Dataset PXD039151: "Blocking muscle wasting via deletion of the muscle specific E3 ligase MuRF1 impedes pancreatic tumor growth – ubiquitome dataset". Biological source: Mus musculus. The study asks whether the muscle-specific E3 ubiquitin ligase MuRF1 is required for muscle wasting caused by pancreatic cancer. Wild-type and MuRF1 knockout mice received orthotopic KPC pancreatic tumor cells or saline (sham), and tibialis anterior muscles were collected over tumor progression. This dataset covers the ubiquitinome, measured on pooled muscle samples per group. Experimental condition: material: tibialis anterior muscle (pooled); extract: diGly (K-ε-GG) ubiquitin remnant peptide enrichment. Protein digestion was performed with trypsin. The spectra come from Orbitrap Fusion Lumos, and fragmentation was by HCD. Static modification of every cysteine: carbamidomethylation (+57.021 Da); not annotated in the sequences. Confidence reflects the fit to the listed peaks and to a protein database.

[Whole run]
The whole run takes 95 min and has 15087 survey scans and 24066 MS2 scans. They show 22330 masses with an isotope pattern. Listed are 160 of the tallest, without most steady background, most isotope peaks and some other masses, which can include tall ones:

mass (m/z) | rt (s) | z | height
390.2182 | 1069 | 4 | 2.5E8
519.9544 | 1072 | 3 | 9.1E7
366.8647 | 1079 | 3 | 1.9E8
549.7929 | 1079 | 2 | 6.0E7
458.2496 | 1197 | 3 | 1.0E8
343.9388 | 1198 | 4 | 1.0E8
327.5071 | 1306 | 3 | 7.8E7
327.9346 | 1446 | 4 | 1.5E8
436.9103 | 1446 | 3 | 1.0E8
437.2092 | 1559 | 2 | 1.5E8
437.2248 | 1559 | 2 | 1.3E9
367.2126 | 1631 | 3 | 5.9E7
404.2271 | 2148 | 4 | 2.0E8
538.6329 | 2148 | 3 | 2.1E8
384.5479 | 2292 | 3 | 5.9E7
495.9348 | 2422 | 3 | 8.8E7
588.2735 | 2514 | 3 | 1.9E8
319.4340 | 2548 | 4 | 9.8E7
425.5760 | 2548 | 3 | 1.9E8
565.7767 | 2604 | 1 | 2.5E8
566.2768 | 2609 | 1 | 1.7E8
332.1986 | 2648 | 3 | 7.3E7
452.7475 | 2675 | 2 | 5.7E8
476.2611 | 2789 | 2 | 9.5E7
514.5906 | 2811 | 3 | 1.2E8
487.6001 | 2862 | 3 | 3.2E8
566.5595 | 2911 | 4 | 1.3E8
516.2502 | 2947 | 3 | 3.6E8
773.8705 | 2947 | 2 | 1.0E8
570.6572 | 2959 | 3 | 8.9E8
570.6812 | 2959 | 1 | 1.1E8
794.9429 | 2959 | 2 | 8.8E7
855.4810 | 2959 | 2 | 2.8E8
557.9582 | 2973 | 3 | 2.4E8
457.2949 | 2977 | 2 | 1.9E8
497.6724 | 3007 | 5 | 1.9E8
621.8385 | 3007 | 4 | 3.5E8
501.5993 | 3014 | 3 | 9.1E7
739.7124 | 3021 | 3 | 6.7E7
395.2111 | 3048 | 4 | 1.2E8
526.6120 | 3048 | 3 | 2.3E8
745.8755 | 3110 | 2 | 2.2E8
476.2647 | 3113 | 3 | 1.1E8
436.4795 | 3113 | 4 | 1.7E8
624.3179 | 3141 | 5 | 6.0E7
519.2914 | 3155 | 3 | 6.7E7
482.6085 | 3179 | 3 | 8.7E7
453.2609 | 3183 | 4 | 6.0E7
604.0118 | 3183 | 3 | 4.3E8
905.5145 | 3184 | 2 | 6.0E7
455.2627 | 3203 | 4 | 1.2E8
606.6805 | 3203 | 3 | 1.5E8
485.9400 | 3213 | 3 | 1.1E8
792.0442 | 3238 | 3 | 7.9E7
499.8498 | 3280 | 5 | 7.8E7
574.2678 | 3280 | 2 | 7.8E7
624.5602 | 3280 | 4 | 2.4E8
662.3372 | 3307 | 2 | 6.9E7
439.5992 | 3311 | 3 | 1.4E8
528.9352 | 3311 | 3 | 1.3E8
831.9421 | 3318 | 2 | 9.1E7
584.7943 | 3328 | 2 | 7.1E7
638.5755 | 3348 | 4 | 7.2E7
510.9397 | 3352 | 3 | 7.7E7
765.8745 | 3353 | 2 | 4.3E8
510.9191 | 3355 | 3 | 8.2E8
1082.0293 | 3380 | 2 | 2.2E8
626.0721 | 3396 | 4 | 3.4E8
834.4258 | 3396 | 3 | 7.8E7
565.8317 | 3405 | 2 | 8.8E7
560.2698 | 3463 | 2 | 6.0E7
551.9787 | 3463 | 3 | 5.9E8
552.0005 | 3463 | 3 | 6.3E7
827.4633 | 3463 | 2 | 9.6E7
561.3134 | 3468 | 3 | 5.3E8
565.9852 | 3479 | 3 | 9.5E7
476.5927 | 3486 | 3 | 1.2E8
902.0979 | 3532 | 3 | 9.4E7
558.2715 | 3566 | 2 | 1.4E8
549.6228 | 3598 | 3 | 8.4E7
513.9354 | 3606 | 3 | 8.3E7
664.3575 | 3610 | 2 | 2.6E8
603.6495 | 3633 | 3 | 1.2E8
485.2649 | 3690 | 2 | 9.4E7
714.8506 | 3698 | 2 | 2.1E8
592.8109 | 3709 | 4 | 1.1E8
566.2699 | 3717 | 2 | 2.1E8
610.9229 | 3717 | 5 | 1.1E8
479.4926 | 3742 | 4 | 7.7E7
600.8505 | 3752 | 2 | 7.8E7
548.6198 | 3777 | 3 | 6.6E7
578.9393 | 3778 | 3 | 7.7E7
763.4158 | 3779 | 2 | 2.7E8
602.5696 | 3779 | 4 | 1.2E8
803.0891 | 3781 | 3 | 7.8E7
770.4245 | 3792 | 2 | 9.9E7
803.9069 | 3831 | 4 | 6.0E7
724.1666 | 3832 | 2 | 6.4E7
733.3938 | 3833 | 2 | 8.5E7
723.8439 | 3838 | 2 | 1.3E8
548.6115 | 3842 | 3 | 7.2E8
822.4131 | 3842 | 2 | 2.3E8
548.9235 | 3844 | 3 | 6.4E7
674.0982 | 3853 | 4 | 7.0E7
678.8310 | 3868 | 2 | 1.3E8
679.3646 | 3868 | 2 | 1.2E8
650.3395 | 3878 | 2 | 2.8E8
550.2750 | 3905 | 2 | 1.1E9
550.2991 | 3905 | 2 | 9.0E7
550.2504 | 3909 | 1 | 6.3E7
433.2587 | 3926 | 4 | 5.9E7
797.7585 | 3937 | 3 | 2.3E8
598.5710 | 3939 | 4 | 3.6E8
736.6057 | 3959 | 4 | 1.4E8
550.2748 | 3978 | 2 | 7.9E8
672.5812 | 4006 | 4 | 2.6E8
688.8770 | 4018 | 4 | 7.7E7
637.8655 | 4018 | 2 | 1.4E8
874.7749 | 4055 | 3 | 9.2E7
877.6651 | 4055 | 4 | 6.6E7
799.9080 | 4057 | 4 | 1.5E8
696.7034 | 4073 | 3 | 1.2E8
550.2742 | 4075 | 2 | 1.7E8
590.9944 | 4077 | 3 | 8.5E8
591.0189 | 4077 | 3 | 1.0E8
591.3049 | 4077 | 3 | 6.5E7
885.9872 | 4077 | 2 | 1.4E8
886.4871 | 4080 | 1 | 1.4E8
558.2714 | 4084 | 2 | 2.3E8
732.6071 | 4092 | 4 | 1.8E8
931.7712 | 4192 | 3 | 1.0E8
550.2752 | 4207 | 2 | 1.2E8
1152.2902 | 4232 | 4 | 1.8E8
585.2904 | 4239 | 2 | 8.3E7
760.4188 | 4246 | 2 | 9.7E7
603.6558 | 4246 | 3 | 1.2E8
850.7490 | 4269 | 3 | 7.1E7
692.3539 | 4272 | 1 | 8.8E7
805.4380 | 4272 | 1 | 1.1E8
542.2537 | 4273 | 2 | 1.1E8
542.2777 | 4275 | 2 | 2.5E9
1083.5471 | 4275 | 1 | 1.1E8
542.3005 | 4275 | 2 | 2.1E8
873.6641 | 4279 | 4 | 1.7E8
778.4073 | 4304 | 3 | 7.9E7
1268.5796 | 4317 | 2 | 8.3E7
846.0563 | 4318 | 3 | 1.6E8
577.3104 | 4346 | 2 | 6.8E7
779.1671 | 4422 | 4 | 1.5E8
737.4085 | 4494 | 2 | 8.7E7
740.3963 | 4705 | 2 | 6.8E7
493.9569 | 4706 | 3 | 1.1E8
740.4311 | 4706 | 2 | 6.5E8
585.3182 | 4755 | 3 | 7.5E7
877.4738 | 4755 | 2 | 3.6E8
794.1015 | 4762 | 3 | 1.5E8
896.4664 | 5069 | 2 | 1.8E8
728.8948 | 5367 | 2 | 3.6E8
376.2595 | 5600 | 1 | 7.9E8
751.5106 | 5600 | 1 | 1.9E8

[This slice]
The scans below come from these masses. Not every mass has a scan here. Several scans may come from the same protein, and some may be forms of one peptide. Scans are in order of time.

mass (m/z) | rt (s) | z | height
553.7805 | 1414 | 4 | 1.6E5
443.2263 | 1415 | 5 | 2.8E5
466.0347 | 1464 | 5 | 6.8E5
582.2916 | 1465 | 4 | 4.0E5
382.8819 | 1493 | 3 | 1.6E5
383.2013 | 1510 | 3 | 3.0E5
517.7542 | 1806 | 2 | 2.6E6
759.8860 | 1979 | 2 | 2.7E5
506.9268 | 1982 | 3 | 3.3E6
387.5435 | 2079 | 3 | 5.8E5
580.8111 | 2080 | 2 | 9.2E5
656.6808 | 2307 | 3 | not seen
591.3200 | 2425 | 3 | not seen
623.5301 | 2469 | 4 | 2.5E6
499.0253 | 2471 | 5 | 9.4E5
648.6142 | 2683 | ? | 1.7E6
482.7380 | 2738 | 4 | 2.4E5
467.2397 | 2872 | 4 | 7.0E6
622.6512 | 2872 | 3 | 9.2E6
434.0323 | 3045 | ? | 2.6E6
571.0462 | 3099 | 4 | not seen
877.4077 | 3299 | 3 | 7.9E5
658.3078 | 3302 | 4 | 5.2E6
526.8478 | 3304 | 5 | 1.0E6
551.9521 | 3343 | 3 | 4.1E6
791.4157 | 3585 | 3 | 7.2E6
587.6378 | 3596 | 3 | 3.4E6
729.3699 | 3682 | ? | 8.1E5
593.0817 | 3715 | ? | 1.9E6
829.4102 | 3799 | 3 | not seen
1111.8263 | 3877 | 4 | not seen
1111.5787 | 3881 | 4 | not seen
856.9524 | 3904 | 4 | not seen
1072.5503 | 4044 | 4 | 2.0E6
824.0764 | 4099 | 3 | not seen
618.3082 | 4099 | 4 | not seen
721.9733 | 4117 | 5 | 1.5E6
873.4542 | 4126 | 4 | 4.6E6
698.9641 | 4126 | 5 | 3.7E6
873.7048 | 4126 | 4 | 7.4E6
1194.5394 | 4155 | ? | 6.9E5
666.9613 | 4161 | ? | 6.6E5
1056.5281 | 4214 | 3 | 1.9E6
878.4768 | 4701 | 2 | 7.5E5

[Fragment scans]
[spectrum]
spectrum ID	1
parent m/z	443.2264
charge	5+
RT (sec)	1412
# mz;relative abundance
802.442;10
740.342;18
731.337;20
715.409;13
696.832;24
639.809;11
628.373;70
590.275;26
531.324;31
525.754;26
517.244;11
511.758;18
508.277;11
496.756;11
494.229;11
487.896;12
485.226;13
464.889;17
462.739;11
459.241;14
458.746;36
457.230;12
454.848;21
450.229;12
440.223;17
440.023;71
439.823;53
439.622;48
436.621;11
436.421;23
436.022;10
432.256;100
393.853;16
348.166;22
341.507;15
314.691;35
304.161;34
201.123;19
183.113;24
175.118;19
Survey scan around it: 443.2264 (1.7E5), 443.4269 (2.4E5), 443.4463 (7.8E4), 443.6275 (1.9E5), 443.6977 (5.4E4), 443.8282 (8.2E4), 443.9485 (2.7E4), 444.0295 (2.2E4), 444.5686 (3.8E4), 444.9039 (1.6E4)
Fragment annotation: 175.118 is y1 | 201.123 is a2 | 304.161 is y2 | 314.691 is y5^2+ | 348.166 is b3-18 | 432.256 is y3 | 439.622 is parent-18^5+ | 439.823 is parent-17^5+ | 440.023 is parent-17^5+ 13C | 440.223 is parent-17^5+ 13C2 | 450.229 is y8-17^2+ | 457.230 is b7-18^2+ | 458.746 is y8^2+ | 485.226 is b4-18 | 508.277 is y9^2+ | 525.754 is b8-18^2+ | 531.324 is y4 | 590.275 is b9-18^2+ | 628.373 is y5 | 639.809 is b10-18^2+ | 696.832 is b11-18^2+ | 715.409 is y6 | 740.342 is b12-18^2+ | 802.442 is y7
Proposed peptide: EVHHKNWHEVNSSPVKER (confidence 99%)
From: Myomesin 2 (Myom2, Q14BI5)

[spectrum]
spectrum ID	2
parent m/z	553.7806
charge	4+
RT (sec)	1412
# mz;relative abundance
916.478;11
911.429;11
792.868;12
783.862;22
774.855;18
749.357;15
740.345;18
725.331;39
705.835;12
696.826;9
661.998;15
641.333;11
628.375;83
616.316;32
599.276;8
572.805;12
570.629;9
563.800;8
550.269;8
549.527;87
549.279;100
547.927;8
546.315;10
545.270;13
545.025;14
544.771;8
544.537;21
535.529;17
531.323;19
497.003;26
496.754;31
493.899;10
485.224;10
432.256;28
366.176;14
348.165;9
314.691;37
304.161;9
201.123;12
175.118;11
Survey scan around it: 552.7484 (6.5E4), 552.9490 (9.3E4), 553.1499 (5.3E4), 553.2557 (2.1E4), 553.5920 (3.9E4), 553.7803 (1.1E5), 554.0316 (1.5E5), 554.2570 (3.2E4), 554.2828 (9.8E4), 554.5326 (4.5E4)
The same neutral mass as scan 1, in a different charge state and at about the same time. The peaks in common include scan 1's y1, y2, y3, y4, y5 and y5^2+.
Fragment annotation: 175.118 is y1 | 201.123 is a2 | 304.161 is y2 | 314.691 is y5^2+ | 348.165 is b3-18 | 366.176 is b3 | 432.256 is y3 | 485.224 is b4-18 | 496.754 is y16^4+ | 497.003 is y16^4+ 13C | 531.323 is y4 | 549.279 is parent-18^4+ | 549.527 is parent-17^4+ | 563.800 is y10-18^2+ | 570.629 is y14^3+ | 572.805 is y10^2+ | 599.276 is b9^2+ | 616.316 is y15^3+ | 628.375 is y5 | 641.333 is y11^2+ | 661.998 is y16^3+ | 696.826 is b11-18^2+ | 705.835 is b11^2+ | 740.345 is b12-18^2+ | 749.357 is b12^2+ | 783.862 is b13-18^2+ | 792.868 is b13^2+ | 916.478 is y8
Proposed peptide: EVHHKNWHEVNSSPVKER (confidence 99%)
From: Myomesin 2 (Myom2, Q14BI5)

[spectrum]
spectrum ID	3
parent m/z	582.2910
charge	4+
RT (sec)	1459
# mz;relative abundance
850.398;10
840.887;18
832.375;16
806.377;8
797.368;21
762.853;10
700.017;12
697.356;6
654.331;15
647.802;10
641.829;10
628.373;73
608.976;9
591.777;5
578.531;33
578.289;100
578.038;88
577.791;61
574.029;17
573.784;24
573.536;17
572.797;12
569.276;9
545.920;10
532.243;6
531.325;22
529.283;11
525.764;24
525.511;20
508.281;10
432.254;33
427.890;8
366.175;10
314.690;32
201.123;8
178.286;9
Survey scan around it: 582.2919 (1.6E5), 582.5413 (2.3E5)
Against scan 1, the neutral mass is about 114.04 Da heavier. The peaks in common include that scan's y3, y4, y5, y5^2+ and y9^2+.
Fragment annotation: 201.123 is a2 | 314.690 is y5^2+ | 366.175 is b3 | 427.890 is y11^3+ | 432.254 is y3 | 508.281 is y9^2+ | 531.325 is y4 | 572.797 is y10^2+ | 577.791 is parent-18^4+ | 578.038 is parent-17^4+ | 578.289 is parent-17^4+ 13C | 591.777 is b8^2+ | 628.373 is y5 | 654.331 is y15^3+ | 700.017 is y16^3+ | 762.853 is b11^2+ | 797.368 is b12-18^2+ | 806.377 is b12^2+ | 840.887 is b13-18^2+
Proposed peptide: EVHHK(gg)NWHEVNSSPVKER (confidence 99%)
From: Myomesin 2 (Myom2, Q14BI5)

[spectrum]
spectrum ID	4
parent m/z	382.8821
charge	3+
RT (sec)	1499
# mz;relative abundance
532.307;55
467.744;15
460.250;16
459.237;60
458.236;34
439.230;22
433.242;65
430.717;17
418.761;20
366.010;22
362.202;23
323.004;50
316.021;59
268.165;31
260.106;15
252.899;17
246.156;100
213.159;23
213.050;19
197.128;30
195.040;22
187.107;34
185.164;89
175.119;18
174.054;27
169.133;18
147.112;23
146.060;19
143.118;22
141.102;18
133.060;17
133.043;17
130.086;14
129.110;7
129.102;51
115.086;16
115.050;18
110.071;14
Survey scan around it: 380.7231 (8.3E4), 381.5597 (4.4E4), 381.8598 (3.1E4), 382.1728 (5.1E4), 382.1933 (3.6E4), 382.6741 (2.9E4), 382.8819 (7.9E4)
Fragment annotation: 129.102 is y1-18 | 130.086 is y1-17 | 133.043 is immonium C(cam) | 147.112 is y1 | 185.164 is a2 | 213.159 is b2 | 362.202 is y3 | 433.242 is y4 | 467.744 is y7^2+ | 532.307 is y5
Proposed peptide: LVCK(gg)VANTK (confidence 98%)
From: Myomesin 2 (Myom2, Q14BI5)

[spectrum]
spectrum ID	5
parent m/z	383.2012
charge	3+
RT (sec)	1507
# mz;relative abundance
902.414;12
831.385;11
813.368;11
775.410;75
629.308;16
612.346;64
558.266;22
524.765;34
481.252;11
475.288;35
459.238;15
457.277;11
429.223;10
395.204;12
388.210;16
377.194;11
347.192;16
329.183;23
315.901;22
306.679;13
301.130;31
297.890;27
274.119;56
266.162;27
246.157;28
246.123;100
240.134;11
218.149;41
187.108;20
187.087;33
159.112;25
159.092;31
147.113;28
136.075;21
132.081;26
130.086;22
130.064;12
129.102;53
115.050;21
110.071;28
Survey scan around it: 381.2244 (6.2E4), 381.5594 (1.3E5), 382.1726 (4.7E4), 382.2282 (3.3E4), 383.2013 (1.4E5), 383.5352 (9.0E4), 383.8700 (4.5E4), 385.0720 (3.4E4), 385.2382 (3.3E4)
Fragment annotation: 110.071 is immonium H | 129.102 is y1-18 | 130.086 is y1-17 | 136.075 is immonium Y | 147.113 is y1 | 159.092 is immonium W | 159.112 is a2 | 187.108 is b2 | 218.149 is y2 | 246.123 is int(SW-28) | 266.162 is int(HK) | 274.119 is int(SW) | 301.130 is int(YH) | 306.679 is y5^2+ | 329.183 is y3-18 | 347.192 is y3 | 377.194 is parent-18^3+ | 388.210 is y6^2+ | 395.204 is int(HKE) | 429.223 is int(YHK) | 457.277 is y4-18 | 475.288 is y4 | 481.252 is y7^2+ | 524.765 is y8^2+ | 558.266 is int(YHKE) | 612.346 is y5 | 775.410 is y6
Proposed peptide: VSWYHKEAK (confidence 99%)
From: Myomesin 2 (Myom2, Q14BI5)

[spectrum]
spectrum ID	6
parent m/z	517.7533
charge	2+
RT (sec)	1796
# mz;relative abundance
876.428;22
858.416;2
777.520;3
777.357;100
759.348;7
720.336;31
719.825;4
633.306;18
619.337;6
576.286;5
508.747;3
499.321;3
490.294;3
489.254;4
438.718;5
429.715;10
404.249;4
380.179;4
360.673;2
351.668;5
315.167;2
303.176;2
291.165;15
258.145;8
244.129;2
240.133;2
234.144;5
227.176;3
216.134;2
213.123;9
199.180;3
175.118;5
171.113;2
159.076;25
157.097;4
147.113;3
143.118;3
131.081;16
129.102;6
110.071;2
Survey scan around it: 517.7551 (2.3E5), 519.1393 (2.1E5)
Fragment annotation: 129.102 is int(VG-28) | 131.081 is a2 | 143.118 is int(AV-28) | 157.097 is int(VG) | 159.076 is b2 | 171.113 is int(AV) | 175.118 is y1 | 240.133 is b3-18 | 244.129 is int(VGS) | 258.145 is b3 | 303.176 is y2 | 315.167 is b4 | 351.668 is y6-18^2+ | 360.673 is y6^2+ | 380.179 is y7-18^2+ | 429.715 is y8-18^2+ | 438.718 is y8^2+ | 489.254 is y3 | 508.747 is parent-18^2+ | 576.286 is y4 | 633.306 is y5 | 720.336 is y6 | 759.348 is y7-18 | 777.357 is y7 | 858.416 is y8-18 | 876.428 is y8
Proposed peptide: SAVGSGSWQR (confidence 99%)
From: Myomesin 2 (Myom2, Q14BI5)

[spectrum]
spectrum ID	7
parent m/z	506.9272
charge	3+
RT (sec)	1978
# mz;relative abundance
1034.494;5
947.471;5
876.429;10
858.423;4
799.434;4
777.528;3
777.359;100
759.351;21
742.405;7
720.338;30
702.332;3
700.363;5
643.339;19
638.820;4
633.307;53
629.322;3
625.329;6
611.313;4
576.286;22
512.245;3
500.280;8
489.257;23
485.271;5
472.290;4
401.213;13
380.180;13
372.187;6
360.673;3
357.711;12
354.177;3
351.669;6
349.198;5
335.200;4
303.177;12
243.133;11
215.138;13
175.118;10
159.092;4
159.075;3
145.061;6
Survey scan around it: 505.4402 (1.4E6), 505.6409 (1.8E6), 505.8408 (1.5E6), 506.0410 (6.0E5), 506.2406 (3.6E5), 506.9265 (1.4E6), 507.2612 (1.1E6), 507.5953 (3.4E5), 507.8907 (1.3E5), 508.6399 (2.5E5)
Relative to scan 6, the neutral mass is about 484.27 Da heavier. Recurring here: scan 6's y2, y3, y4, y5, y6, y6^2+, y7 and y8. Shifted by that mass: that scan's b2 to 643.339 (b5 here), b3 to 742.405 (b6 here), b4 to 799.434 (b7 here).
Fragment annotation: 145.061 is int(GS) | 159.075 is int(SA) | 159.092 is immonium W | 175.118 is y1 | 215.138 is a2 | 243.133 is b2 | 303.177 is y2 | 351.669 is y6-18^2+ | 354.177 is int(EK(gg)-18) | 360.673 is y6^2+ | 372.187 is int(EK(gg)) | 380.180 is y7-18^2+ | 401.213 is int(K(gg)SA) | 485.271 is b3 | 489.257 is y3 | 500.280 is int(K(gg)SAV) | 576.286 is y4 | 625.329 is b5-18 | 633.307 is y5 | 638.820 is y11^2+ | 643.339 is b5 | 702.332 is y6-18 | 720.338 is y6 | 742.405 is b6 | 759.351 is y7-18 | 777.359 is y7 | 799.434 is b7 | 858.423 is y8-18 | 876.429 is y8 | 947.471 is y9 | 1034.494 is y10
Proposed peptide: IEK(gg)SAVGSGSWQR (confidence 99%)
From: Myomesin 2 (Myom2, Q14BI5)

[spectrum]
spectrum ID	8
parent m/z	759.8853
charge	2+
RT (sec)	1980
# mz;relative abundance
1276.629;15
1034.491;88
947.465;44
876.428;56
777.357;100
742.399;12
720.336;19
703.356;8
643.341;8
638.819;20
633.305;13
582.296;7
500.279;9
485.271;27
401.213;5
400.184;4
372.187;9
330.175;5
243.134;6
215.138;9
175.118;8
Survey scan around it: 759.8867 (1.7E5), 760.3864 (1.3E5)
Same neutral mass as scan 7, in a different charge state and at about the same time. The peaks in common include scan 7's y1, y5, y6, y7, y8, y9, y10 and y11^2+.
Fragment annotation: 175.118 is y1 | 215.138 is a2 | 243.134 is b2 | 330.175 is int(K(gg)S) | 372.187 is int(EK(gg)) | 401.213 is int(K(gg)SA) | 485.271 is b3 | 500.279 is int(K(gg)SAV) | 633.305 is y5 | 638.819 is y11^2+ | 643.341 is b5 | 720.336 is y6 | 742.399 is b6 | 777.357 is y7 | 876.428 is y8 | 947.465 is y9 | 1034.491 is y10 | 1276.629 is y11
Proposed peptide: IEK(gg)SAVGSGSWQR (confidence 99%)
From: Myomesin 2 (Myom2, Q14BI5)

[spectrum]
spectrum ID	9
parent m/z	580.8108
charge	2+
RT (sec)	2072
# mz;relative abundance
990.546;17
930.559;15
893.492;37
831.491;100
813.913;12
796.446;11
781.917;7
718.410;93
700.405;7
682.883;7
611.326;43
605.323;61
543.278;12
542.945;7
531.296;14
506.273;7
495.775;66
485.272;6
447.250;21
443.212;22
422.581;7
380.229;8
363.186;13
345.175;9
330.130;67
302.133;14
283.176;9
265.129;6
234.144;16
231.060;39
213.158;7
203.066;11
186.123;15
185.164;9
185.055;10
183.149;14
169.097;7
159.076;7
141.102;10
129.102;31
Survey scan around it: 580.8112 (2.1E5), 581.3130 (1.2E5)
Fragment annotation: 129.102 is y1-18 | 185.164 is int(VL-28) | 203.066 is a2 | 213.158 is int(VL) | 231.060 is b2 | 234.144 is y2 | 302.133 is a3 | 330.130 is b3 | 345.175 is y3-18 | 363.186 is y3 | 443.212 is b4 | 485.272 is int(LK(gg)E) | 605.323 is y4 | 718.410 is y5 | 831.491 is y6 | 930.559 is y7
Proposed peptide: DDVLLK(gg)ESK (confidence 99%)
From: Myomesin 2 (Myom2, Q14BI5)

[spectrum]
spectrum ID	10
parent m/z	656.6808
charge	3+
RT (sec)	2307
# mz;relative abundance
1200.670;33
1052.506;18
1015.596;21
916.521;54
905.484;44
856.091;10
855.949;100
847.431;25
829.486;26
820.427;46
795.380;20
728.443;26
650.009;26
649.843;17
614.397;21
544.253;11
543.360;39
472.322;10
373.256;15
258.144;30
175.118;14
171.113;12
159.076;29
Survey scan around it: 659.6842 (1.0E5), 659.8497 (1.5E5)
Fragment annotation: 159.076 is b2 | 171.113 is int(AV) | 175.118 is y1 | 258.144 is b3 | 373.256 is y3 | 472.322 is y4 | 543.360 is y5 | 614.397 is y6 | 728.443 is y7 | 820.427 is y16^2+ | 829.486 is y8 | 847.431 is y17-17^2+ | 855.949 is y17^2+ | 905.484 is y18^2+ | 916.521 is y9 | 1015.596 is y10 | 1052.506 is b11 | 1200.670 is y12
Proposed peptide: SAVATNSHGQVSTNAAVVVR (confidence 99%)
From: Myomesin 2 (Myom2, Q14BI5)

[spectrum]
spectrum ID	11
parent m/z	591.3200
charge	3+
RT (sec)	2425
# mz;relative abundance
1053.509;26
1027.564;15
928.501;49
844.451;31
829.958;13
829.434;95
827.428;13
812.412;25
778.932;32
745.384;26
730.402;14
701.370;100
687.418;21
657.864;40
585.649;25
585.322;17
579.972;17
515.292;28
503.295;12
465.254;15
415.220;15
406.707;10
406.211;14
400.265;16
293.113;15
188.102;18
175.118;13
Fragment annotation: 188.102 is a2 | 400.265 is y3 | 406.211 is y6-18^2+ | 406.707 is y6-17^2+ | 415.220 is y6^2+ | 515.292 is y4 | 585.322 is parent-18^3+ | 585.649 is parent-17^3+ | 657.864 is y11^2+ | 701.370 is y5 | 745.384 is b6 | 778.932 is y12^2+ | 812.412 is y6-17 | 827.428 is b7-17 | 829.434 is y6 | 844.451 is b7 | 928.501 is y7 | 1027.564 is y8
Proposed peptide: NTK(gg)TSVVVQWDRPK (confidence 99%)
From: Myomesin 2 (Myom2, Q14BI5)

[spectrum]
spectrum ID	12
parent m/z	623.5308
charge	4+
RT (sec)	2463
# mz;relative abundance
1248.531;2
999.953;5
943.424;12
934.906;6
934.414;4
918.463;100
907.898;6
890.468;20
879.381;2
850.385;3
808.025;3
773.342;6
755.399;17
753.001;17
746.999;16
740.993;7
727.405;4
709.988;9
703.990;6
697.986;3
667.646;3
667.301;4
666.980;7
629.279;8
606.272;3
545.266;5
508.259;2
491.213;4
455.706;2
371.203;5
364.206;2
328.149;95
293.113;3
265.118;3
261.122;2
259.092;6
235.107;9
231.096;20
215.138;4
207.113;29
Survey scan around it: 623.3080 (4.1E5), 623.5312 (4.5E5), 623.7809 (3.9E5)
Fragment annotation: 207.113 is a2 | 235.107 is b2 | 371.203 is y3 | 455.706 is y8^2+ | 606.272 is b5 | 629.279 is y16^3+ | 666.980 is y17^3+ | 709.988 is y18^3+ | 753.001 is y19^3+ | 773.342 is y7 | 850.385 is y14^2+ | 907.898 is y15^2+ | 934.414 is y16-18^2+ | 934.906 is y16-17^2+ | 943.424 is y16^2+ | 999.953 is y17^2+
Proposed peptide: AYEEIADEERFEVHTEGDHSK (confidence 90%)
From: Myomesin 2 (Myom2, Q14BI5)

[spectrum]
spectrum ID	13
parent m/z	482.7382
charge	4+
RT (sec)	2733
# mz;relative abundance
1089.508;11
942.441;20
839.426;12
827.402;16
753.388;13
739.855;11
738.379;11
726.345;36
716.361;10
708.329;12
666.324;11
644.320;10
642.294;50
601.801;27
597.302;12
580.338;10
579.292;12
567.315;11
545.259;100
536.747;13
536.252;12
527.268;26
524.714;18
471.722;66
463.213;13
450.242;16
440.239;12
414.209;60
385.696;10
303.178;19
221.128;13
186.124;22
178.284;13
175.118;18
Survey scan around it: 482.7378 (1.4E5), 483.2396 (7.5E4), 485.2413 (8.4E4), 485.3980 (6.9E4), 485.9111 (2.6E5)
Fragment annotation: 175.118 is y1 | 186.124 is b2 | 303.178 is y2 | 385.696 is y6^2+ | 414.209 is y7^2+ | 440.239 is y3 | 463.213 is y8-17^2+ | 471.722 is y8^2+ | 527.268 is y4 | 536.252 is y9-18^2+ | 536.747 is y9-17^2+ | 545.259 is y9^2+ | 579.292 is b5-18 | 597.302 is b5 | 601.801 is y10^2+ | 642.294 is y5 | 666.324 is y11^2+ | 708.329 is b6-18 | 726.345 is b6 | 739.855 is y12^2+ | 827.402 is y7 | 839.426 is b7 | 942.441 is y8 | 1089.508 is y9
Proposed peptide: GKYTFEIFDGKDSHQR (confidence 99%)
From: Myomesin 2 (Myom2, Q14BI5)

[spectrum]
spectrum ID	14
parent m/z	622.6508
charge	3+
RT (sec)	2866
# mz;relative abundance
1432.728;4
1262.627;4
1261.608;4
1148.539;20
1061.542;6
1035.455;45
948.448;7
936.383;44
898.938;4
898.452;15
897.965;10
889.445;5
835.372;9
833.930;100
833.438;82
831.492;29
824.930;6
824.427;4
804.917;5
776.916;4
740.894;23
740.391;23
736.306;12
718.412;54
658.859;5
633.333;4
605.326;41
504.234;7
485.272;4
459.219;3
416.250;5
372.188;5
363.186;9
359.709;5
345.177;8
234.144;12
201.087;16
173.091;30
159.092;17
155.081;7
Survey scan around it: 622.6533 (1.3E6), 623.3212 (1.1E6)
Against scan 9, the neutral mass is about 705.32 Da heavier. Recurring here: that scan's y2, y3, y4, y5 and y6. Moved by the same mass: that scan's b2 to 936.383 (b7 here), b3 to 1035.455 (b8 here), b4 to 1148.539 (b9 here).
Fragment annotation: 159.092 is immonium W | 173.091 is a2 | 201.087 is b2 | 234.144 is y2 | 345.177 is y3-18 | 359.709 is y5^2+ | 363.186 is y3 | 372.188 is int(K(gg)E) | 416.250 is y6^2+ | 459.219 is int(K(gg)ES) | 485.272 is int(LK(gg)E) | 605.326 is y4 | 658.859 is y10^2+ | 718.412 is y5 | 740.391 is y11^2+ | 740.894 is y11^2+ 13C | 824.427 is y12-18^2+ | 824.930 is y12-17^2+ | 831.492 is y6 | 833.438 is y12^2+ | 889.445 is y13-17^2+ | 897.965 is y13^2+ | 936.383 is b7 | 1035.455 is b8 | 1148.539 is b9 | 1261.608 is b10
Proposed peptide: AEWYRDDVLLK(gg)ESK (confidence 99%)
From: Myomesin 2 (Myom2, Q14BI5)

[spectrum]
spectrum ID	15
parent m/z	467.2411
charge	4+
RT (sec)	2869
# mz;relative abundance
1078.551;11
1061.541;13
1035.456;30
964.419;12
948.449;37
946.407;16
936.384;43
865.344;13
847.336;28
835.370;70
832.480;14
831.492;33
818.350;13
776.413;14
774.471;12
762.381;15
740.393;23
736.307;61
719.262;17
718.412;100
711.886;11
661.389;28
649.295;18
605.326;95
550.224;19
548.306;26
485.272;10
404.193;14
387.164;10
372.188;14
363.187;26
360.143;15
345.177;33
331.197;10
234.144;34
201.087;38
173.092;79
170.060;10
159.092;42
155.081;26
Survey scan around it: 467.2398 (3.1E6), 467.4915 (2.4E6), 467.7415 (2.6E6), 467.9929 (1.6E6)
Same neutral mass as scan 14, at another charge and at about the same time. Shared peaks include scan 14's b7, b8, y2, y3, y4, y5, y6 and y11^2+.
Fragment annotation: 159.092 is immonium W | 173.092 is a2 | 201.087 is b2 | 234.144 is y2 | 345.177 is y3-18 | 363.187 is y3 | 372.188 is int(K(gg)E) | 387.164 is b3 | 485.272 is int(LK(gg)E) | 550.224 is b4 | 605.326 is y4 | 718.412 is y5 | 740.393 is y11^2+ | 831.492 is y6 | 936.384 is b7 | 1035.456 is b8
Proposed peptide: AEWYRDDVLLK(gg)ESK (confidence 99%)
From: Myomesin 2 (Myom2, Q14BI5)

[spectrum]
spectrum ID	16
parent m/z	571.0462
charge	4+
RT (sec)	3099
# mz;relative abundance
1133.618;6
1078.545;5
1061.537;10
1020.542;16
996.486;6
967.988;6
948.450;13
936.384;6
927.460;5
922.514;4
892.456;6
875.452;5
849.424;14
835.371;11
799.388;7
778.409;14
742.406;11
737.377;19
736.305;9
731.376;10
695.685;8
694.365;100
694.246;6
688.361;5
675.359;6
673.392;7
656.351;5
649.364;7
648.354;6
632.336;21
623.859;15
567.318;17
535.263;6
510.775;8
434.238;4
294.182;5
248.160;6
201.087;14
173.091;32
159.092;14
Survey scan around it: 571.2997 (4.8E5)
Compared with scan 15, this peptide measures about 415.22 Da heavier. Recurring here: scan 15's b2 and b7. Shifted by that mass: that scan's y2 to 649.364 (y5 here), y3 to 778.409 (y6 here), y4 to 1020.542 (y7 here), y5 to 1133.618 (y8 here).
Fragment annotation: 159.092 is immonium W | 173.091 is a2 | 201.087 is b2 | 248.160 is y2 | 434.238 is y3 | 510.775 is y7^2+ | 567.318 is y8^2+ | 623.859 is y9^2+ | 632.336 is y14^3+ | 649.364 is y5 | 673.392 is y10^2+ | 694.365 is y15^3+ | 737.377 is y16^3+ | 778.409 is y6 | 936.384 is b7 | 1020.542 is y7 | 1133.618 is y8
Proposed peptide: AEWYRDDVLLK(gg)ESKWTK (confidence 98%)
From: Myomesin 2 (Myom2, Q14BI5)

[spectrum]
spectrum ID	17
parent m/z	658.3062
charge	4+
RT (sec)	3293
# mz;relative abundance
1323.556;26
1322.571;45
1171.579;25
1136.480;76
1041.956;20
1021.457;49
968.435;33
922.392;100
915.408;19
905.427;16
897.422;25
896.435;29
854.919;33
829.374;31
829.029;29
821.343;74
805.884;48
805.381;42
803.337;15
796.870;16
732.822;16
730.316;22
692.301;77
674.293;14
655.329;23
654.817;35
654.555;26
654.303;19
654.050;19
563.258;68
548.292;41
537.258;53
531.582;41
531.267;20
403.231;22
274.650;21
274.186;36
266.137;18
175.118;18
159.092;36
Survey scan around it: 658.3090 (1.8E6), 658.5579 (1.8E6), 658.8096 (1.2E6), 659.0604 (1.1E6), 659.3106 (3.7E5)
Fragment annotation: 159.092 is immonium W | 175.118 is y1 | 266.137 is b5-17^2+ | 274.186 is y2 | 274.650 is b5^2+ | 403.231 is y3 | 531.267 is b5-17 | 537.258 is b13^3+ | 548.292 is b5 | 563.258 is y4 | 654.050 is parent-17^4+ | 654.303 is parent-17^4+ 13C | 654.555 is parent-17^4+ 13C2 | 654.817 is b11^2+ | 674.293 is y5-18 | 692.301 is y5 | 730.316 is y11^2+ | 796.870 is b13-17^2+ | 803.337 is y6-18 | 805.381 is b13^2+ | 805.884 is b13^2+ 13C | 821.343 is y6 | 854.919 is b14^2+ | 896.435 is b15-18^2+ | 905.427 is b15^2+ | 922.392 is y7 | 968.435 is y15^2+ | 1021.457 is y8 | 1041.956 is y16^2+ | 1136.480 is y9 | 1171.579 is b10 | 1322.571 is y10
Proposed peptide: KQGPHFAEYLHWDVTEECEVR (confidence 99%)
From: Myomesin 2 (Myom2, Q14BI5)

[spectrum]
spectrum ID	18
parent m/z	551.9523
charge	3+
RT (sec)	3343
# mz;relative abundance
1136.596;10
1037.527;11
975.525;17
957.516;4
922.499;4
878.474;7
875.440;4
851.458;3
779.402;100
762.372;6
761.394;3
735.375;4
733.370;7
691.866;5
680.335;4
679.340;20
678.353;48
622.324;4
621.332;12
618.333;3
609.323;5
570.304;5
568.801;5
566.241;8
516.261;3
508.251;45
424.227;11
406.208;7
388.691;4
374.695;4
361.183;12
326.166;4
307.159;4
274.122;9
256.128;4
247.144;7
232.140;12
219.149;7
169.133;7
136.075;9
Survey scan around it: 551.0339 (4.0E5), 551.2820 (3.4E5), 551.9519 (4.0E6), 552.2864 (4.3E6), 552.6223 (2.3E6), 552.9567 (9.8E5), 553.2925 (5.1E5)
Fragment annotation: 136.075 is immonium Y | 232.140 is y2 | 274.122 is b2 | 361.183 is y3 | 388.691 is b5^2+ | 406.208 is int(K(gg)Y) | 508.251 is y4 | 516.261 is b3 | 566.241 is int(CK(gg)Y) | 621.332 is y5 | 678.353 is y6 | 761.394 is y7-18 | 762.372 is y7-17 | 779.402 is y7 | 875.440 is b6 | 878.474 is y8 | 957.516 is y9-18 | 975.525 is y9
Proposed peptide: ICK(gg)YPVTGLFEGR (confidence 99%)
From: Myomesin 2 (Myom2, Q14BI5)

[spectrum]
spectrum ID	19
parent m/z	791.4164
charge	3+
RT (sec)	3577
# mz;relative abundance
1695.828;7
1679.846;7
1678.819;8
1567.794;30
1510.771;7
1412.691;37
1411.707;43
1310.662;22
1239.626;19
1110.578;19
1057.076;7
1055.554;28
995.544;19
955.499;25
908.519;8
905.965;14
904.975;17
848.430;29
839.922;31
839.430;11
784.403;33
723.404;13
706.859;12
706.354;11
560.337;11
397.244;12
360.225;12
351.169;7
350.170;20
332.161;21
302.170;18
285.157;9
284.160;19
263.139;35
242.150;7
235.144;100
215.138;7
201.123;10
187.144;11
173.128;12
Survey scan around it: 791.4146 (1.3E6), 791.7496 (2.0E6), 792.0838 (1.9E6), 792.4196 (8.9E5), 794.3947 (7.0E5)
Fragment annotation: 173.128 is int(SL-28) | 187.144 is int(LT-28) | 201.123 is int(SL) | 215.138 is int(LT) | 235.144 is a2 | 242.150 is int(IQ) | 263.139 is b2 | 284.160 is int(SLT-18) | 285.157 is int(QGV) | 302.170 is int(SLT) | 332.161 is b3-18 | 350.170 is b3 | 360.225 is y3 | 560.337 is y5 | 706.354 is y13^2+ | 706.859 is y13^2+ 13C | 723.404 is y6 | 784.403 is y15^2+ | 839.430 is y16-18^2+ | 839.922 is y16-17^2+ | 848.430 is y16^2+ | 904.975 is y17^2+ | 908.519 is y8 | 955.499 is y18^2+ | 995.544 is y9 | 1055.554 is y20^2+ | 1110.578 is y10 | 1239.626 is y11 | 1310.662 is y12 | 1411.707 is y13 | 1510.771 is y14 | 1567.794 is y15 | 1678.819 is y16-17
Proposed peptide: YVSLTIQGVTAEDSGKYSINVK (confidence 99%)
From: Myomesin 2 (Myom2, Q14BI5)

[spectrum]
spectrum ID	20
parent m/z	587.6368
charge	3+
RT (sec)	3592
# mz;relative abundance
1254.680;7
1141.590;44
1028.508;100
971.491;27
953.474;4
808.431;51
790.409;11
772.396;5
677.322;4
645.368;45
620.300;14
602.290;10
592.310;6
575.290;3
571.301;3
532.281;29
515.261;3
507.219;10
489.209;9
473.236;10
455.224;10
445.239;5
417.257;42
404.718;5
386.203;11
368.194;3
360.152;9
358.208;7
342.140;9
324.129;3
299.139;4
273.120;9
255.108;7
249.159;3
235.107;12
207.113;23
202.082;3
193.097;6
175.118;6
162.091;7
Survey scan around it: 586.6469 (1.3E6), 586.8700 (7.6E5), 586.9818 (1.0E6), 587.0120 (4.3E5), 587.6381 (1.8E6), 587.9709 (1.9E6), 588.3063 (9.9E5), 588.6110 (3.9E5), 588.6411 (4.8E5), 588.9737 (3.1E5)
Fragment annotation: 175.118 is y1 | 202.082 is int(SGG) | 207.113 is a2 | 235.107 is b2 | 273.120 is int(GGSA) | 404.718 is y5^2+ | 417.257 is y2 | 489.209 is b6-18 | 507.219 is b6 | 515.261 is y3-17 | 532.281 is y3 | 571.301 is y8^2+ | 592.310 is a7 | 602.290 is b7-18 | 620.300 is b7 | 645.368 is y4 | 772.396 is b9-18 | 790.409 is b9 | 808.431 is y5 | 953.474 is b10 | 971.491 is y6 | 1028.508 is y7 | 1141.590 is y8 | 1254.680 is y9
Proposed peptide: FSGGSAIIGYYLDK(gg)R (confidence 99%)
From: Myomesin 2 (Myom2, Q14BI5)

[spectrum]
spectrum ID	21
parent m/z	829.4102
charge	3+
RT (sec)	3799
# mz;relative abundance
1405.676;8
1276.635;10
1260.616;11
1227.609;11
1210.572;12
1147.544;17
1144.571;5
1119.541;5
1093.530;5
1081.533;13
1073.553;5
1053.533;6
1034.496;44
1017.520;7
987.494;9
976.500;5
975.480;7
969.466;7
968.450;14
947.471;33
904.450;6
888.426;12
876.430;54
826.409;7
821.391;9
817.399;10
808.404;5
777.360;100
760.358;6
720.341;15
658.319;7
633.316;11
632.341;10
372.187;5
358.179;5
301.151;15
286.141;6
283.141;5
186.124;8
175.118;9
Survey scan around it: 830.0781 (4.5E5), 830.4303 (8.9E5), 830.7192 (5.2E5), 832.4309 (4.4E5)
Relative to scan 7, this peptide measures about 967.45 Da heavier. Shared peaks include scan 7's y1, y6, y7, y8, y9 and y10. Moved by the same mass: that scan's b2 to 1210.572 (b10 here).
Fragment annotation: 175.118 is y1 | 186.124 is b2 | 283.141 is b3-18 | 301.151 is b3 | 358.179 is int(PLM(ox)) | 372.187 is int(EK(gg)) | 632.341 is int(FIEK(gg)) | 658.319 is b6 | 720.341 is y6 | 777.360 is y7 | 821.391 is b7 | 876.430 is y8 | 904.450 is b8-64 | 947.471 is y9 | 968.450 is b8 | 1034.496 is y10 | 1053.533 is a9 | 1081.533 is b9 | 1093.530 is y18^2+ | 1147.544 is b20-18^2+ | 1210.572 is b10 | 1276.635 is y11 | 1405.676 is y12
Proposed peptide: GKDPLM(ox)YFIEK(gg)SAVGSGSWQR (confidence 99%)
From: Myomesin 2 (Myom2, Q14BI5)

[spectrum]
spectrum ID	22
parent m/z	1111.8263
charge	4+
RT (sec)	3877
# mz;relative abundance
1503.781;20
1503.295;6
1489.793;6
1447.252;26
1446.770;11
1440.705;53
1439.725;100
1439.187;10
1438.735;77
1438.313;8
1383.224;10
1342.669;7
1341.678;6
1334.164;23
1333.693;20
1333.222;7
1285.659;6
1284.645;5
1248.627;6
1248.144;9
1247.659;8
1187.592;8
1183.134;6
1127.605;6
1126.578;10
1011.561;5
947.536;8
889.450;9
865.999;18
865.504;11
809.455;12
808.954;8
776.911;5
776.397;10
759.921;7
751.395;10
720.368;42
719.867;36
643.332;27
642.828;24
Fragment annotation: 642.828 is y12^2+ | 643.332 is y12^2+ 13C | 719.867 is y14^2+ | 720.368 is y14^2+ 13C | 751.395 is b19^3+ | 759.921 is b13^2+ | 776.397 is y7 | 809.455 is b14^2+ | 865.999 is b15^2+ | 889.450 is b23^3+ | 947.536 is b16^2+ | 1011.561 is b17^2+ | 1126.578 is b19^2+ | 1183.134 is b20^2+ | 1187.592 is y11 | 1247.659 is b21^2+ | 1284.645 is y12 | 1285.659 is y12 13C | 1333.693 is b23^2+ | 1341.678 is y13 | 1383.224 is b24^2+ | 1438.735 is y14 | 1447.252 is b25^2+ | 1503.781 is b26^2+
Proposed peptide: RLQ(deam)AIHLEGEKEIVIYQDDLEGDVQIPGPPTNVQASEVSR (confidence 60%) / R(cit)LQAIHLEGEKEIVIYQDDLEGDVQIPGPPTNVQASEVSR (confidence 10%) / something else (confidence 30%)
The peaks do not settle the modification site.
From: Myomesin 2 (Myom2, Q14BI5), if the peptide is right

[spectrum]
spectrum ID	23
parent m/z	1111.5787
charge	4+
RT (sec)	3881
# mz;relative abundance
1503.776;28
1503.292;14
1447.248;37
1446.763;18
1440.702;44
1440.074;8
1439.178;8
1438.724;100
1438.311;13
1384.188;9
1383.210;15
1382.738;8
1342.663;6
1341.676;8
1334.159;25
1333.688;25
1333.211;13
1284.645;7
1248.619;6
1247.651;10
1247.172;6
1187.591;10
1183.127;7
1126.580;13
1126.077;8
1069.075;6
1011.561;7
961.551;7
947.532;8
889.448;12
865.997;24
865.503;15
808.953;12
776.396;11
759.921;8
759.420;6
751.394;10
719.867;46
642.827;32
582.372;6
Fragment annotation: 582.372 is b5 | 642.827 is y12^2+ | 719.867 is y14^2+ | 759.420 is b13^2+ | 759.921 is b13^2+ 13C | 776.396 is y7 | 808.953 is b14^2+ | 865.503 is b15^2+ | 865.997 is b15^2+ 13C | 961.551 is b8 | 1126.077 is b19^2+ | 1126.580 is b19^2+ 13C | 1187.591 is y11 | 1247.172 is b21^2+ | 1284.645 is y12 | 1341.676 is y13 | 1382.738 is b24^2+ | 1438.724 is y14 | 1446.763 is b25^2+ | 1503.292 is b26^2+
Proposed peptide: RLQAIHLEGEKEIVIYQDDLEGDVQIPGPPTNVQASEVSR (confidence 90%)
From: Myomesin 2 (Myom2, Q14BI5)

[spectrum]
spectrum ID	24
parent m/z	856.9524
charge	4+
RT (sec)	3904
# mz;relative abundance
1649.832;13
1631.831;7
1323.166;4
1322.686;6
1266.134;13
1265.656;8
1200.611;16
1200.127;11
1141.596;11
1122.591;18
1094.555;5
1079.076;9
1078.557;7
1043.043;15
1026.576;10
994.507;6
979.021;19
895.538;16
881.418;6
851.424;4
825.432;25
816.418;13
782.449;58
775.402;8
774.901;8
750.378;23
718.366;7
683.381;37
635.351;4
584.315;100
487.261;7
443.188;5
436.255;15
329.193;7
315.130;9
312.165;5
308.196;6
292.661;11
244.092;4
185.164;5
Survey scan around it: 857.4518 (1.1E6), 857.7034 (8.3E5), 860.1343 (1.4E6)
Fragment annotation: 185.164 is a2 | 244.092 is int(QD) | 292.661 is y6^2+ | 308.196 is int(PPI) | 312.165 is y3-17 | 315.130 is int(AQD) | 329.193 is y3 | 436.255 is int(PPIQ) | 443.188 is int(QAQD) | 487.261 is y5 | 584.315 is y6 | 635.351 is int(PPIQAQ) | 683.381 is y7 | 718.366 is b14^2+ | 774.901 is b15^2+ | 775.402 is b15^2+ 13C | 782.449 is y8 | 816.418 is b16-18^2+ | 825.432 is b16^2+ | 895.538 is y9 | 979.021 is b19^2+ | 1026.576 is y10 | 1043.043 is b20^2+ | 1078.557 is b21^2+ | 1094.555 is y21-18^2+ | 1122.591 is b11 | 1141.596 is y11 | 1200.127 is b23^2+ | 1200.611 is y23-18^2+ | 1265.656 is b24^2+ | 1322.686 is y13-18 | 1631.831 is b16-18 | 1649.832 is b16
Proposed peptide: VLSANKHGLSDPSEITPPIQAQDMIVVPSAPGR (confidence 90%)
From: Myomesin 2 (Myom2, Q14BI5)

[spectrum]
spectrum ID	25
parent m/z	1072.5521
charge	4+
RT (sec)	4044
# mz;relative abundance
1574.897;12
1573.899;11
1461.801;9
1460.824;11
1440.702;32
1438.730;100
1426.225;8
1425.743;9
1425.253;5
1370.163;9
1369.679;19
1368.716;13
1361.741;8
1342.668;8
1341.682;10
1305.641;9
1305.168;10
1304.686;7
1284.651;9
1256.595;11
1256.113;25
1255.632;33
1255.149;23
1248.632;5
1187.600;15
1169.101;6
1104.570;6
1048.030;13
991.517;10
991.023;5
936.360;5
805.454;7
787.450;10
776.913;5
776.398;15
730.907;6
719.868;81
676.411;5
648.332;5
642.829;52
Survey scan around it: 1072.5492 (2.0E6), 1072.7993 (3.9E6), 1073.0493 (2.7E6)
Relative to scan 23, this peptide measures about 156.11 Da lighter. The peaks in common include scan 23's y7, y11, y12, y12^2+, y13, y14 and y14^2+. Moved by the same mass, divided by the ion's charge: that scan's b8 to 805.454 (b7 here), b14^2+ to 730.907 (b13^2+ here), b15^2+ to 787.450 (b14^2+ here), b19^2+ to 1048.030 (b18^2+ here), b21^2+ to 1169.101 (b20^2+ here).
Fragment annotation: 642.829 is y12^2+ | 648.332 is y6 | 676.411 is b6 | 719.868 is y14^2+ | 730.907 is b13^2+ | 776.398 is y7 | 787.450 is b14^2+ | 805.454 is b7 | 991.517 is b9 | 1048.030 is b18^2+ | 1104.570 is b19^2+ | 1169.101 is b20^2+ | 1187.600 is y11 | 1255.149 is b22^2+ | 1284.651 is y12 | 1341.682 is y13 | 1342.668 is b37^3+ | 1361.741 is b12 | 1425.253 is b25^2+ | 1425.743 is b25^2+ 13C | 1438.730 is y14 | 1460.824 is b13 | 1573.899 is b14 | 1574.897 is b14 13C
Proposed peptide: LQAIHLEGEKEIVIYQDDLEGDVQIPGPPTNVQASEVSR (confidence 99%)
From: Myomesin 2 (Myom2, Q14BI5)

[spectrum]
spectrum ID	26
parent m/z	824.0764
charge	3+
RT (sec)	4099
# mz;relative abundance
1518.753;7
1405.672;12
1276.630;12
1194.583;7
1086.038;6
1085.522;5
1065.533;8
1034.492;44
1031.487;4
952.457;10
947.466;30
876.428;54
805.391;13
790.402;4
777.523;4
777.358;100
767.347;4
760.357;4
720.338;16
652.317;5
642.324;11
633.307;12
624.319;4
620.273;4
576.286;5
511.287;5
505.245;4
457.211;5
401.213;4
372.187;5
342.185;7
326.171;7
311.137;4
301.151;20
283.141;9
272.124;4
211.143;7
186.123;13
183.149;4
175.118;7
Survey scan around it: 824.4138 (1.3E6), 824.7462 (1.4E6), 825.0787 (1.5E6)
Compared with scan 21, the neutral mass is about 16.00 Da lighter. Recurring here: that scan's y1, y6, y7, y8, y9, y10, y11 and y12. Moved by the same mass: that scan's b6 to 642.324, b7 to 805.391, b8 to 952.457, b9 to 1065.533, b10 to 1194.583.
Fragment annotation: 175.118 is y1 | 183.149 is int(PL-28) | 186.123 is b2 | 211.143 is int(PL) | 283.141 is b3-18 | 301.151 is b3 | 311.137 is int(YF) | 326.171 is int(DPL) | 342.185 is int(PLM) | 372.187 is int(EK(gg)) | 401.213 is int(K(gg)SA) | 457.211 is int(DPLM) | 505.245 is int(PLMY) | 511.287 is b5 | 576.286 is y4 | 624.319 is b6-18 | 633.307 is y5 | 642.324 is b6 | 652.317 is int(PLMYF) | 720.338 is y6 | 777.358 is y7 | 805.391 is b7 | 876.428 is y8 | 947.466 is y9 | 952.457 is b8 | 1034.492 is y10 | 1065.533 is b9 | 1085.522 is y18^2+ | 1194.583 is b10 | 1276.630 is y11 | 1405.672 is y12 | 1518.753 is y13
Proposed peptide: GKDPLMYFIEK(gg)SAVGSGSWQR (confidence 99%)
From: Myomesin 2 (Myom2, Q14BI5)

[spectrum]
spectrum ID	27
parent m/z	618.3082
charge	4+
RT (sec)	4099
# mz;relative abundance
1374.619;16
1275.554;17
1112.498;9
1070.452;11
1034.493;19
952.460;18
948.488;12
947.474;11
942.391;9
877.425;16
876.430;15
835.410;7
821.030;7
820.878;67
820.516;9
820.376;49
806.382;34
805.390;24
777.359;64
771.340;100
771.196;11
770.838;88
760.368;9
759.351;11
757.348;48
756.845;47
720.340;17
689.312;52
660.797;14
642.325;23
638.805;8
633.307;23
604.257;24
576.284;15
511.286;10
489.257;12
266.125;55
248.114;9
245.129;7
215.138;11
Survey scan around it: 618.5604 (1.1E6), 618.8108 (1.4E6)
The same neutral mass as scan 26, in a different charge state and at about the same time. Shared peaks include that scan's b8, y4, y5, y6, y7, y8, y9 and y10.
Fragment annotation: 245.129 is y3^2+ | 489.257 is y3 | 511.286 is b5 | 576.284 is y4 | 633.307 is y5 | 642.325 is b6 | 720.340 is y6 | 759.351 is y7-18 | 777.359 is y7 | 805.390 is b7 | 876.430 is y8 | 947.474 is y9 | 952.460 is b8 | 1034.493 is y10
Proposed peptide: GKDPLMYFIEK(gg)SAVGSGSWQR (confidence 99%)
From: Myomesin 2 (Myom2, Q14BI5)

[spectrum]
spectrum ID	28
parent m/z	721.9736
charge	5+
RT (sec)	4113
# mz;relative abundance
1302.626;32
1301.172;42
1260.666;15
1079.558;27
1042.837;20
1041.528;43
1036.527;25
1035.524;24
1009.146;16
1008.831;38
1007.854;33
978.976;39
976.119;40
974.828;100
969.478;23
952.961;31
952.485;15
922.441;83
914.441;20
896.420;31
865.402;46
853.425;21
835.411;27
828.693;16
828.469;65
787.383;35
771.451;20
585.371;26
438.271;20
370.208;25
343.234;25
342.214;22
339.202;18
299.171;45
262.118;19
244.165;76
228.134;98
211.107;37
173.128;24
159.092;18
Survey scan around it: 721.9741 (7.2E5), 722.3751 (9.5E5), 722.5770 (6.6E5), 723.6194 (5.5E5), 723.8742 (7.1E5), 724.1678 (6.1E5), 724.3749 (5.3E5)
Fragment annotation: 159.092 is immonium W | 211.107 is b2-17 | 228.134 is b2 | 244.165 is y2 | 299.171 is b3 | 342.214 is a4 | 343.234 is y3 | 370.208 is b4 | 585.371 is y4 | 771.451 is y5 | 828.469 is y6 | 835.411 is y21^3+ | 865.402 is y14^2+ | 922.441 is y15^2+ | 974.828 is y25^3+ | 978.976 is y16^2+ | 1007.854 is y26^3+ | 1035.524 is y17^2+ | 1041.528 is y27^3+ | 1260.666 is y10 | 1301.172 is y22^2+
Proposed peptide: VQAALTVPSHPYGITLLNCDGHSMTLGWK(gg)VPK picked at isotope +1 (confidence 99%)
From: Myomesin 2 (Myom2, Q14BI5)

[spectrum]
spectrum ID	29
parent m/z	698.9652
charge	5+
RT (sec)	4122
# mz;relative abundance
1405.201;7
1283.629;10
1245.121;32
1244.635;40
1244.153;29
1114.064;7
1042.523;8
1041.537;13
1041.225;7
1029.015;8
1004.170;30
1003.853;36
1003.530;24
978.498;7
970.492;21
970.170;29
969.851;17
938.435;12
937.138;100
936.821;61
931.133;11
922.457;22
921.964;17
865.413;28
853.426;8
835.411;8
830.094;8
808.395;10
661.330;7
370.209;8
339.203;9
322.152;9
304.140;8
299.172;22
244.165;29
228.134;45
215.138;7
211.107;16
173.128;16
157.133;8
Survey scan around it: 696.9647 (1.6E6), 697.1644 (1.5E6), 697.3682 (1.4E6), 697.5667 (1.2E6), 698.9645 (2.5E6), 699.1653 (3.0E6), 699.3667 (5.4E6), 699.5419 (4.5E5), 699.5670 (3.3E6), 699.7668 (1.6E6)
Fragment annotation: 211.107 is b2-17 | 228.134 is b2 | 244.165 is y2 | 299.172 is b3 | 304.140 is int(PSH-18) | 322.152 is int(PSH) | 370.209 is b4 | 808.395 is y14^2+ | 865.413 is y15^2+ | 921.964 is y16^2+ | 936.821 is y25^3+ | 978.498 is y17^2+ | 1029.015 is y18^2+ | 1114.064 is y20^2+ | 1244.153 is y22^2+
Proposed peptide: VQAALTVPSHPYGITLLNCDGHSMTLGWKVPK (confidence 90%)
From: Myomesin 2 (Myom2, Q14BI5)

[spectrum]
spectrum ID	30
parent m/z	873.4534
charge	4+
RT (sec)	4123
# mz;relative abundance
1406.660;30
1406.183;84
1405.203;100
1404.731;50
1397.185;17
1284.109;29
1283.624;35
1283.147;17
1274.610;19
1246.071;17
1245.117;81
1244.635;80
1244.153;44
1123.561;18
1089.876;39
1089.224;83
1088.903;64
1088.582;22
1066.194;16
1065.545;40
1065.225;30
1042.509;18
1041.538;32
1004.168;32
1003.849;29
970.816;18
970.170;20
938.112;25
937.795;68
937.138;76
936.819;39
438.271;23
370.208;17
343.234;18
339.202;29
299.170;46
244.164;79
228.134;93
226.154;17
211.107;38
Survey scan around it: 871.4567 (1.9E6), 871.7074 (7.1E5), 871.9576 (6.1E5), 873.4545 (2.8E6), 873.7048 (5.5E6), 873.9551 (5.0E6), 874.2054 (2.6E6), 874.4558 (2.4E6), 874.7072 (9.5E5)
Same neutral mass as scan 29, in a different charge state and at about the same time. Shared peaks include scan 29's b2, b3, b4, y2, y22^2+ and y25^3+.
Fragment annotation: 211.107 is b2-17 | 226.154 is y2-18 | 228.134 is b2 | 244.164 is y2 | 299.170 is b3 | 343.234 is y3 | 370.208 is b4 | 936.819 is y25^3+ | 1088.582 is y30^3+ | 1244.153 is y22^2+
Proposed peptide: VQAALTVPSHPYGITLLNCDGHSMTLGWKVPK (confidence 60%) / something else (confidence 40%)
From: Myomesin 2 (Myom2, Q14BI5), if the peptide is right

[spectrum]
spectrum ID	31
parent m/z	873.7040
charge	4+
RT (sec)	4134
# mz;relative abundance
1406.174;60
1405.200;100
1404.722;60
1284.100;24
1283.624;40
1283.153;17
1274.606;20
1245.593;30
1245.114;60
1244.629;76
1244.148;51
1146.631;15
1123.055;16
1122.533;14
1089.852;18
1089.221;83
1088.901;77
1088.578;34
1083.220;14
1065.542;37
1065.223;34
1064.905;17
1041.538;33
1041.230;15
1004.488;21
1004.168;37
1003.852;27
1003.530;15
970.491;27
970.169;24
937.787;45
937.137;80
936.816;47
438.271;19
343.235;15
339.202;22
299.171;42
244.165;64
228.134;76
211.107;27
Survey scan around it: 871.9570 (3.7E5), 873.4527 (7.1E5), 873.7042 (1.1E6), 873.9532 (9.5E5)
Fragment annotation: 211.107 is b2-17 | 228.134 is b2 | 244.165 is y2 | 299.171 is b3 | 343.235 is y3 | 936.816 is y25^3+ | 1083.220 is b30^3+ | 1088.578 is y30^3+ | 1146.631 is y10 | 1244.148 is y22^2+ | 1404.722 is y25^2+
Proposed peptide: VQAALTVPSHPYGITLLNCDGHSMTLGWKVPK picked at isotope +1 (confidence 35%) / VQAALTVPSHPYGITLLN(deam)CDGHSMTLGWKVPK (confidence 15%) / something else (confidence 50%)
Deamidation and a 13C precursor both add about 1 Da.
From: Myomesin 2 (Myom2, Q14BI5), if the peptide is right

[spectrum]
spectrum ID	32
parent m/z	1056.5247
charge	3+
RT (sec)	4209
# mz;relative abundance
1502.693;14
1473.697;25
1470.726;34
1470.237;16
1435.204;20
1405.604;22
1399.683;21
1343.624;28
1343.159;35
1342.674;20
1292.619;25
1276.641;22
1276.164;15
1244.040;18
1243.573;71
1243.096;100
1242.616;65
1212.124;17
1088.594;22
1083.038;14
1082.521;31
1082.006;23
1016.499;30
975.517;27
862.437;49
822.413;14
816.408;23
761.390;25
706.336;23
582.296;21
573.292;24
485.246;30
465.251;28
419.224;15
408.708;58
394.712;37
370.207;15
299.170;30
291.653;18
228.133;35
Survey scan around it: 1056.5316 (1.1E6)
Fragment annotation: none made
Proposed peptide: unassigned

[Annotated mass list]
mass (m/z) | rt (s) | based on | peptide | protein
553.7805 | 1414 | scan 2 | EVHHKNWHEVNSSPVKER | Myom2
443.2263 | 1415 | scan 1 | EVHHKNWHEVNSSPVKER | Myom2
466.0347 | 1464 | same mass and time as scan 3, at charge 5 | EVHHK(gg)NWHEVNSSPVKER | Myom2
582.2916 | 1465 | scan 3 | EVHHK(gg)NWHEVNSSPVKER | Myom2
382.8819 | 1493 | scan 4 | LVCK(gg)VANTK | Myom2
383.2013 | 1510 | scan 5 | VSWYHKEAK | Myom2
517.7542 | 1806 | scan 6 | SAVGSGSWQR | Myom2
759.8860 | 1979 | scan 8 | IEK(gg)SAVGSGSWQR | Myom2
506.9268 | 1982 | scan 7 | IEK(gg)SAVGSGSWQR | Myom2
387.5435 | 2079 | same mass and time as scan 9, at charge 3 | DDVLLK(gg)ESK | Myom2
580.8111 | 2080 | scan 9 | DDVLLK(gg)ESK | Myom2
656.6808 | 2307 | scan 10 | SAVATNSHGQVSTNAAVVVR | Myom2
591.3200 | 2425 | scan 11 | NTK(gg)TSVVVQWDRPK | Myom2
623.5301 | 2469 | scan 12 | AYEEIADEERFEVHTEGDHSK | Myom2
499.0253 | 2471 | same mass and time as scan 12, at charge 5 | AYEEIADEERFEVHTEGDHSK | Myom2
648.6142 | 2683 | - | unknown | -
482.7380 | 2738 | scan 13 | GKYTFEIFDGKDSHQR | Myom2
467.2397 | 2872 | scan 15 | AEWYRDDVLLK(gg)ESK | Myom2
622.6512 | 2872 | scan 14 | AEWYRDDVLLK(gg)ESK | Myom2
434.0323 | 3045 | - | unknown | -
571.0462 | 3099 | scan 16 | AEWYRDDVLLK(gg)ESKWTK | Myom2
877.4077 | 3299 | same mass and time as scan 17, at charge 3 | KQGPHFAEYLHWDVTEECEVR | Myom2
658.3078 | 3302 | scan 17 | KQGPHFAEYLHWDVTEECEVR | Myom2
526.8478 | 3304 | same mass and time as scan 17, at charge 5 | KQGPHFAEYLHWDVTEECEVR | Myom2
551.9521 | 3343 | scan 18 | ICK(gg)YPVTGLFEGR | Myom2
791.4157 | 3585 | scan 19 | YVSLTIQGVTAEDSGKYSINVK | Myom2
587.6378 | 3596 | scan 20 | FSGGSAIIGYYLDK(gg)R | Myom2
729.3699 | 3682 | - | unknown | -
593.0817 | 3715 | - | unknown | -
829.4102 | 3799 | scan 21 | GKDPLM(ox)YFIEK(gg)SAVGSGSWQR | Myom2
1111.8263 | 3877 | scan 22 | RLQ(deam)AIHLEGEKEIVIYQDDLEGDVQIPGPPTNVQASEVSR (uncertain) | Myom2, if the peptide is right
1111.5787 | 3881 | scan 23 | RLQAIHLEGEKEIVIYQDDLEGDVQIPGPPTNVQASEVSR | Myom2
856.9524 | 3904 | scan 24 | VLSANKHGLSDPSEITPPIQAQDMIVVPSAPGR | Myom2
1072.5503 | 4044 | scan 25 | LQAIHLEGEKEIVIYQDDLEGDVQIPGPPTNVQASEVSR | Myom2
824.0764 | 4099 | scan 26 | GKDPLMYFIEK(gg)SAVGSGSWQR | Myom2
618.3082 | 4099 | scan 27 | GKDPLMYFIEK(gg)SAVGSGSWQR | Myom2
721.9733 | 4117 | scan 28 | VQAALTVPSHPYGITLLNCDGHSMTLGWK(gg)VPK picked at isotope +1 | Myom2
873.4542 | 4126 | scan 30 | VQAALTVPSHPYGITLLNCDGHSMTLGWKVPK (uncertain) | Myom2, if the peptide is right
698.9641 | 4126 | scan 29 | VQAALTVPSHPYGITLLNCDGHSMTLGWKVPK | Myom2
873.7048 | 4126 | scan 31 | VQAALTVPSHPYGITLLNCDGHSMTLGWKVPK picked at isotope +1 (only a guess) | Myom2, if the peptide is right
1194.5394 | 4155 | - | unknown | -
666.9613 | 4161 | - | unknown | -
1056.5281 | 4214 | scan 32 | unknown | -
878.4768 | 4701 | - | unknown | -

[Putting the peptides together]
- Scans 1, 2, 3, 4, 5, 6, 7, 8, 9, 10, 11, 12, 13, 14, 15, 16, 17, 18, 19, 20, 21, 23, 24, 25, 26, 27, 28 and 29: 21 peptides of Myomesin 2 (Myom2, Q14BI5). These scans cover residues 228-247, 314-330, 439-451, 485-524, 538-558, 585-617, 623-636, 704-768, 946-966, 1127-1156, 1262-1270, 1299-1314 and 1400-1421 of its 1463 residues. Scans 22, 30 and 31 may belong here too.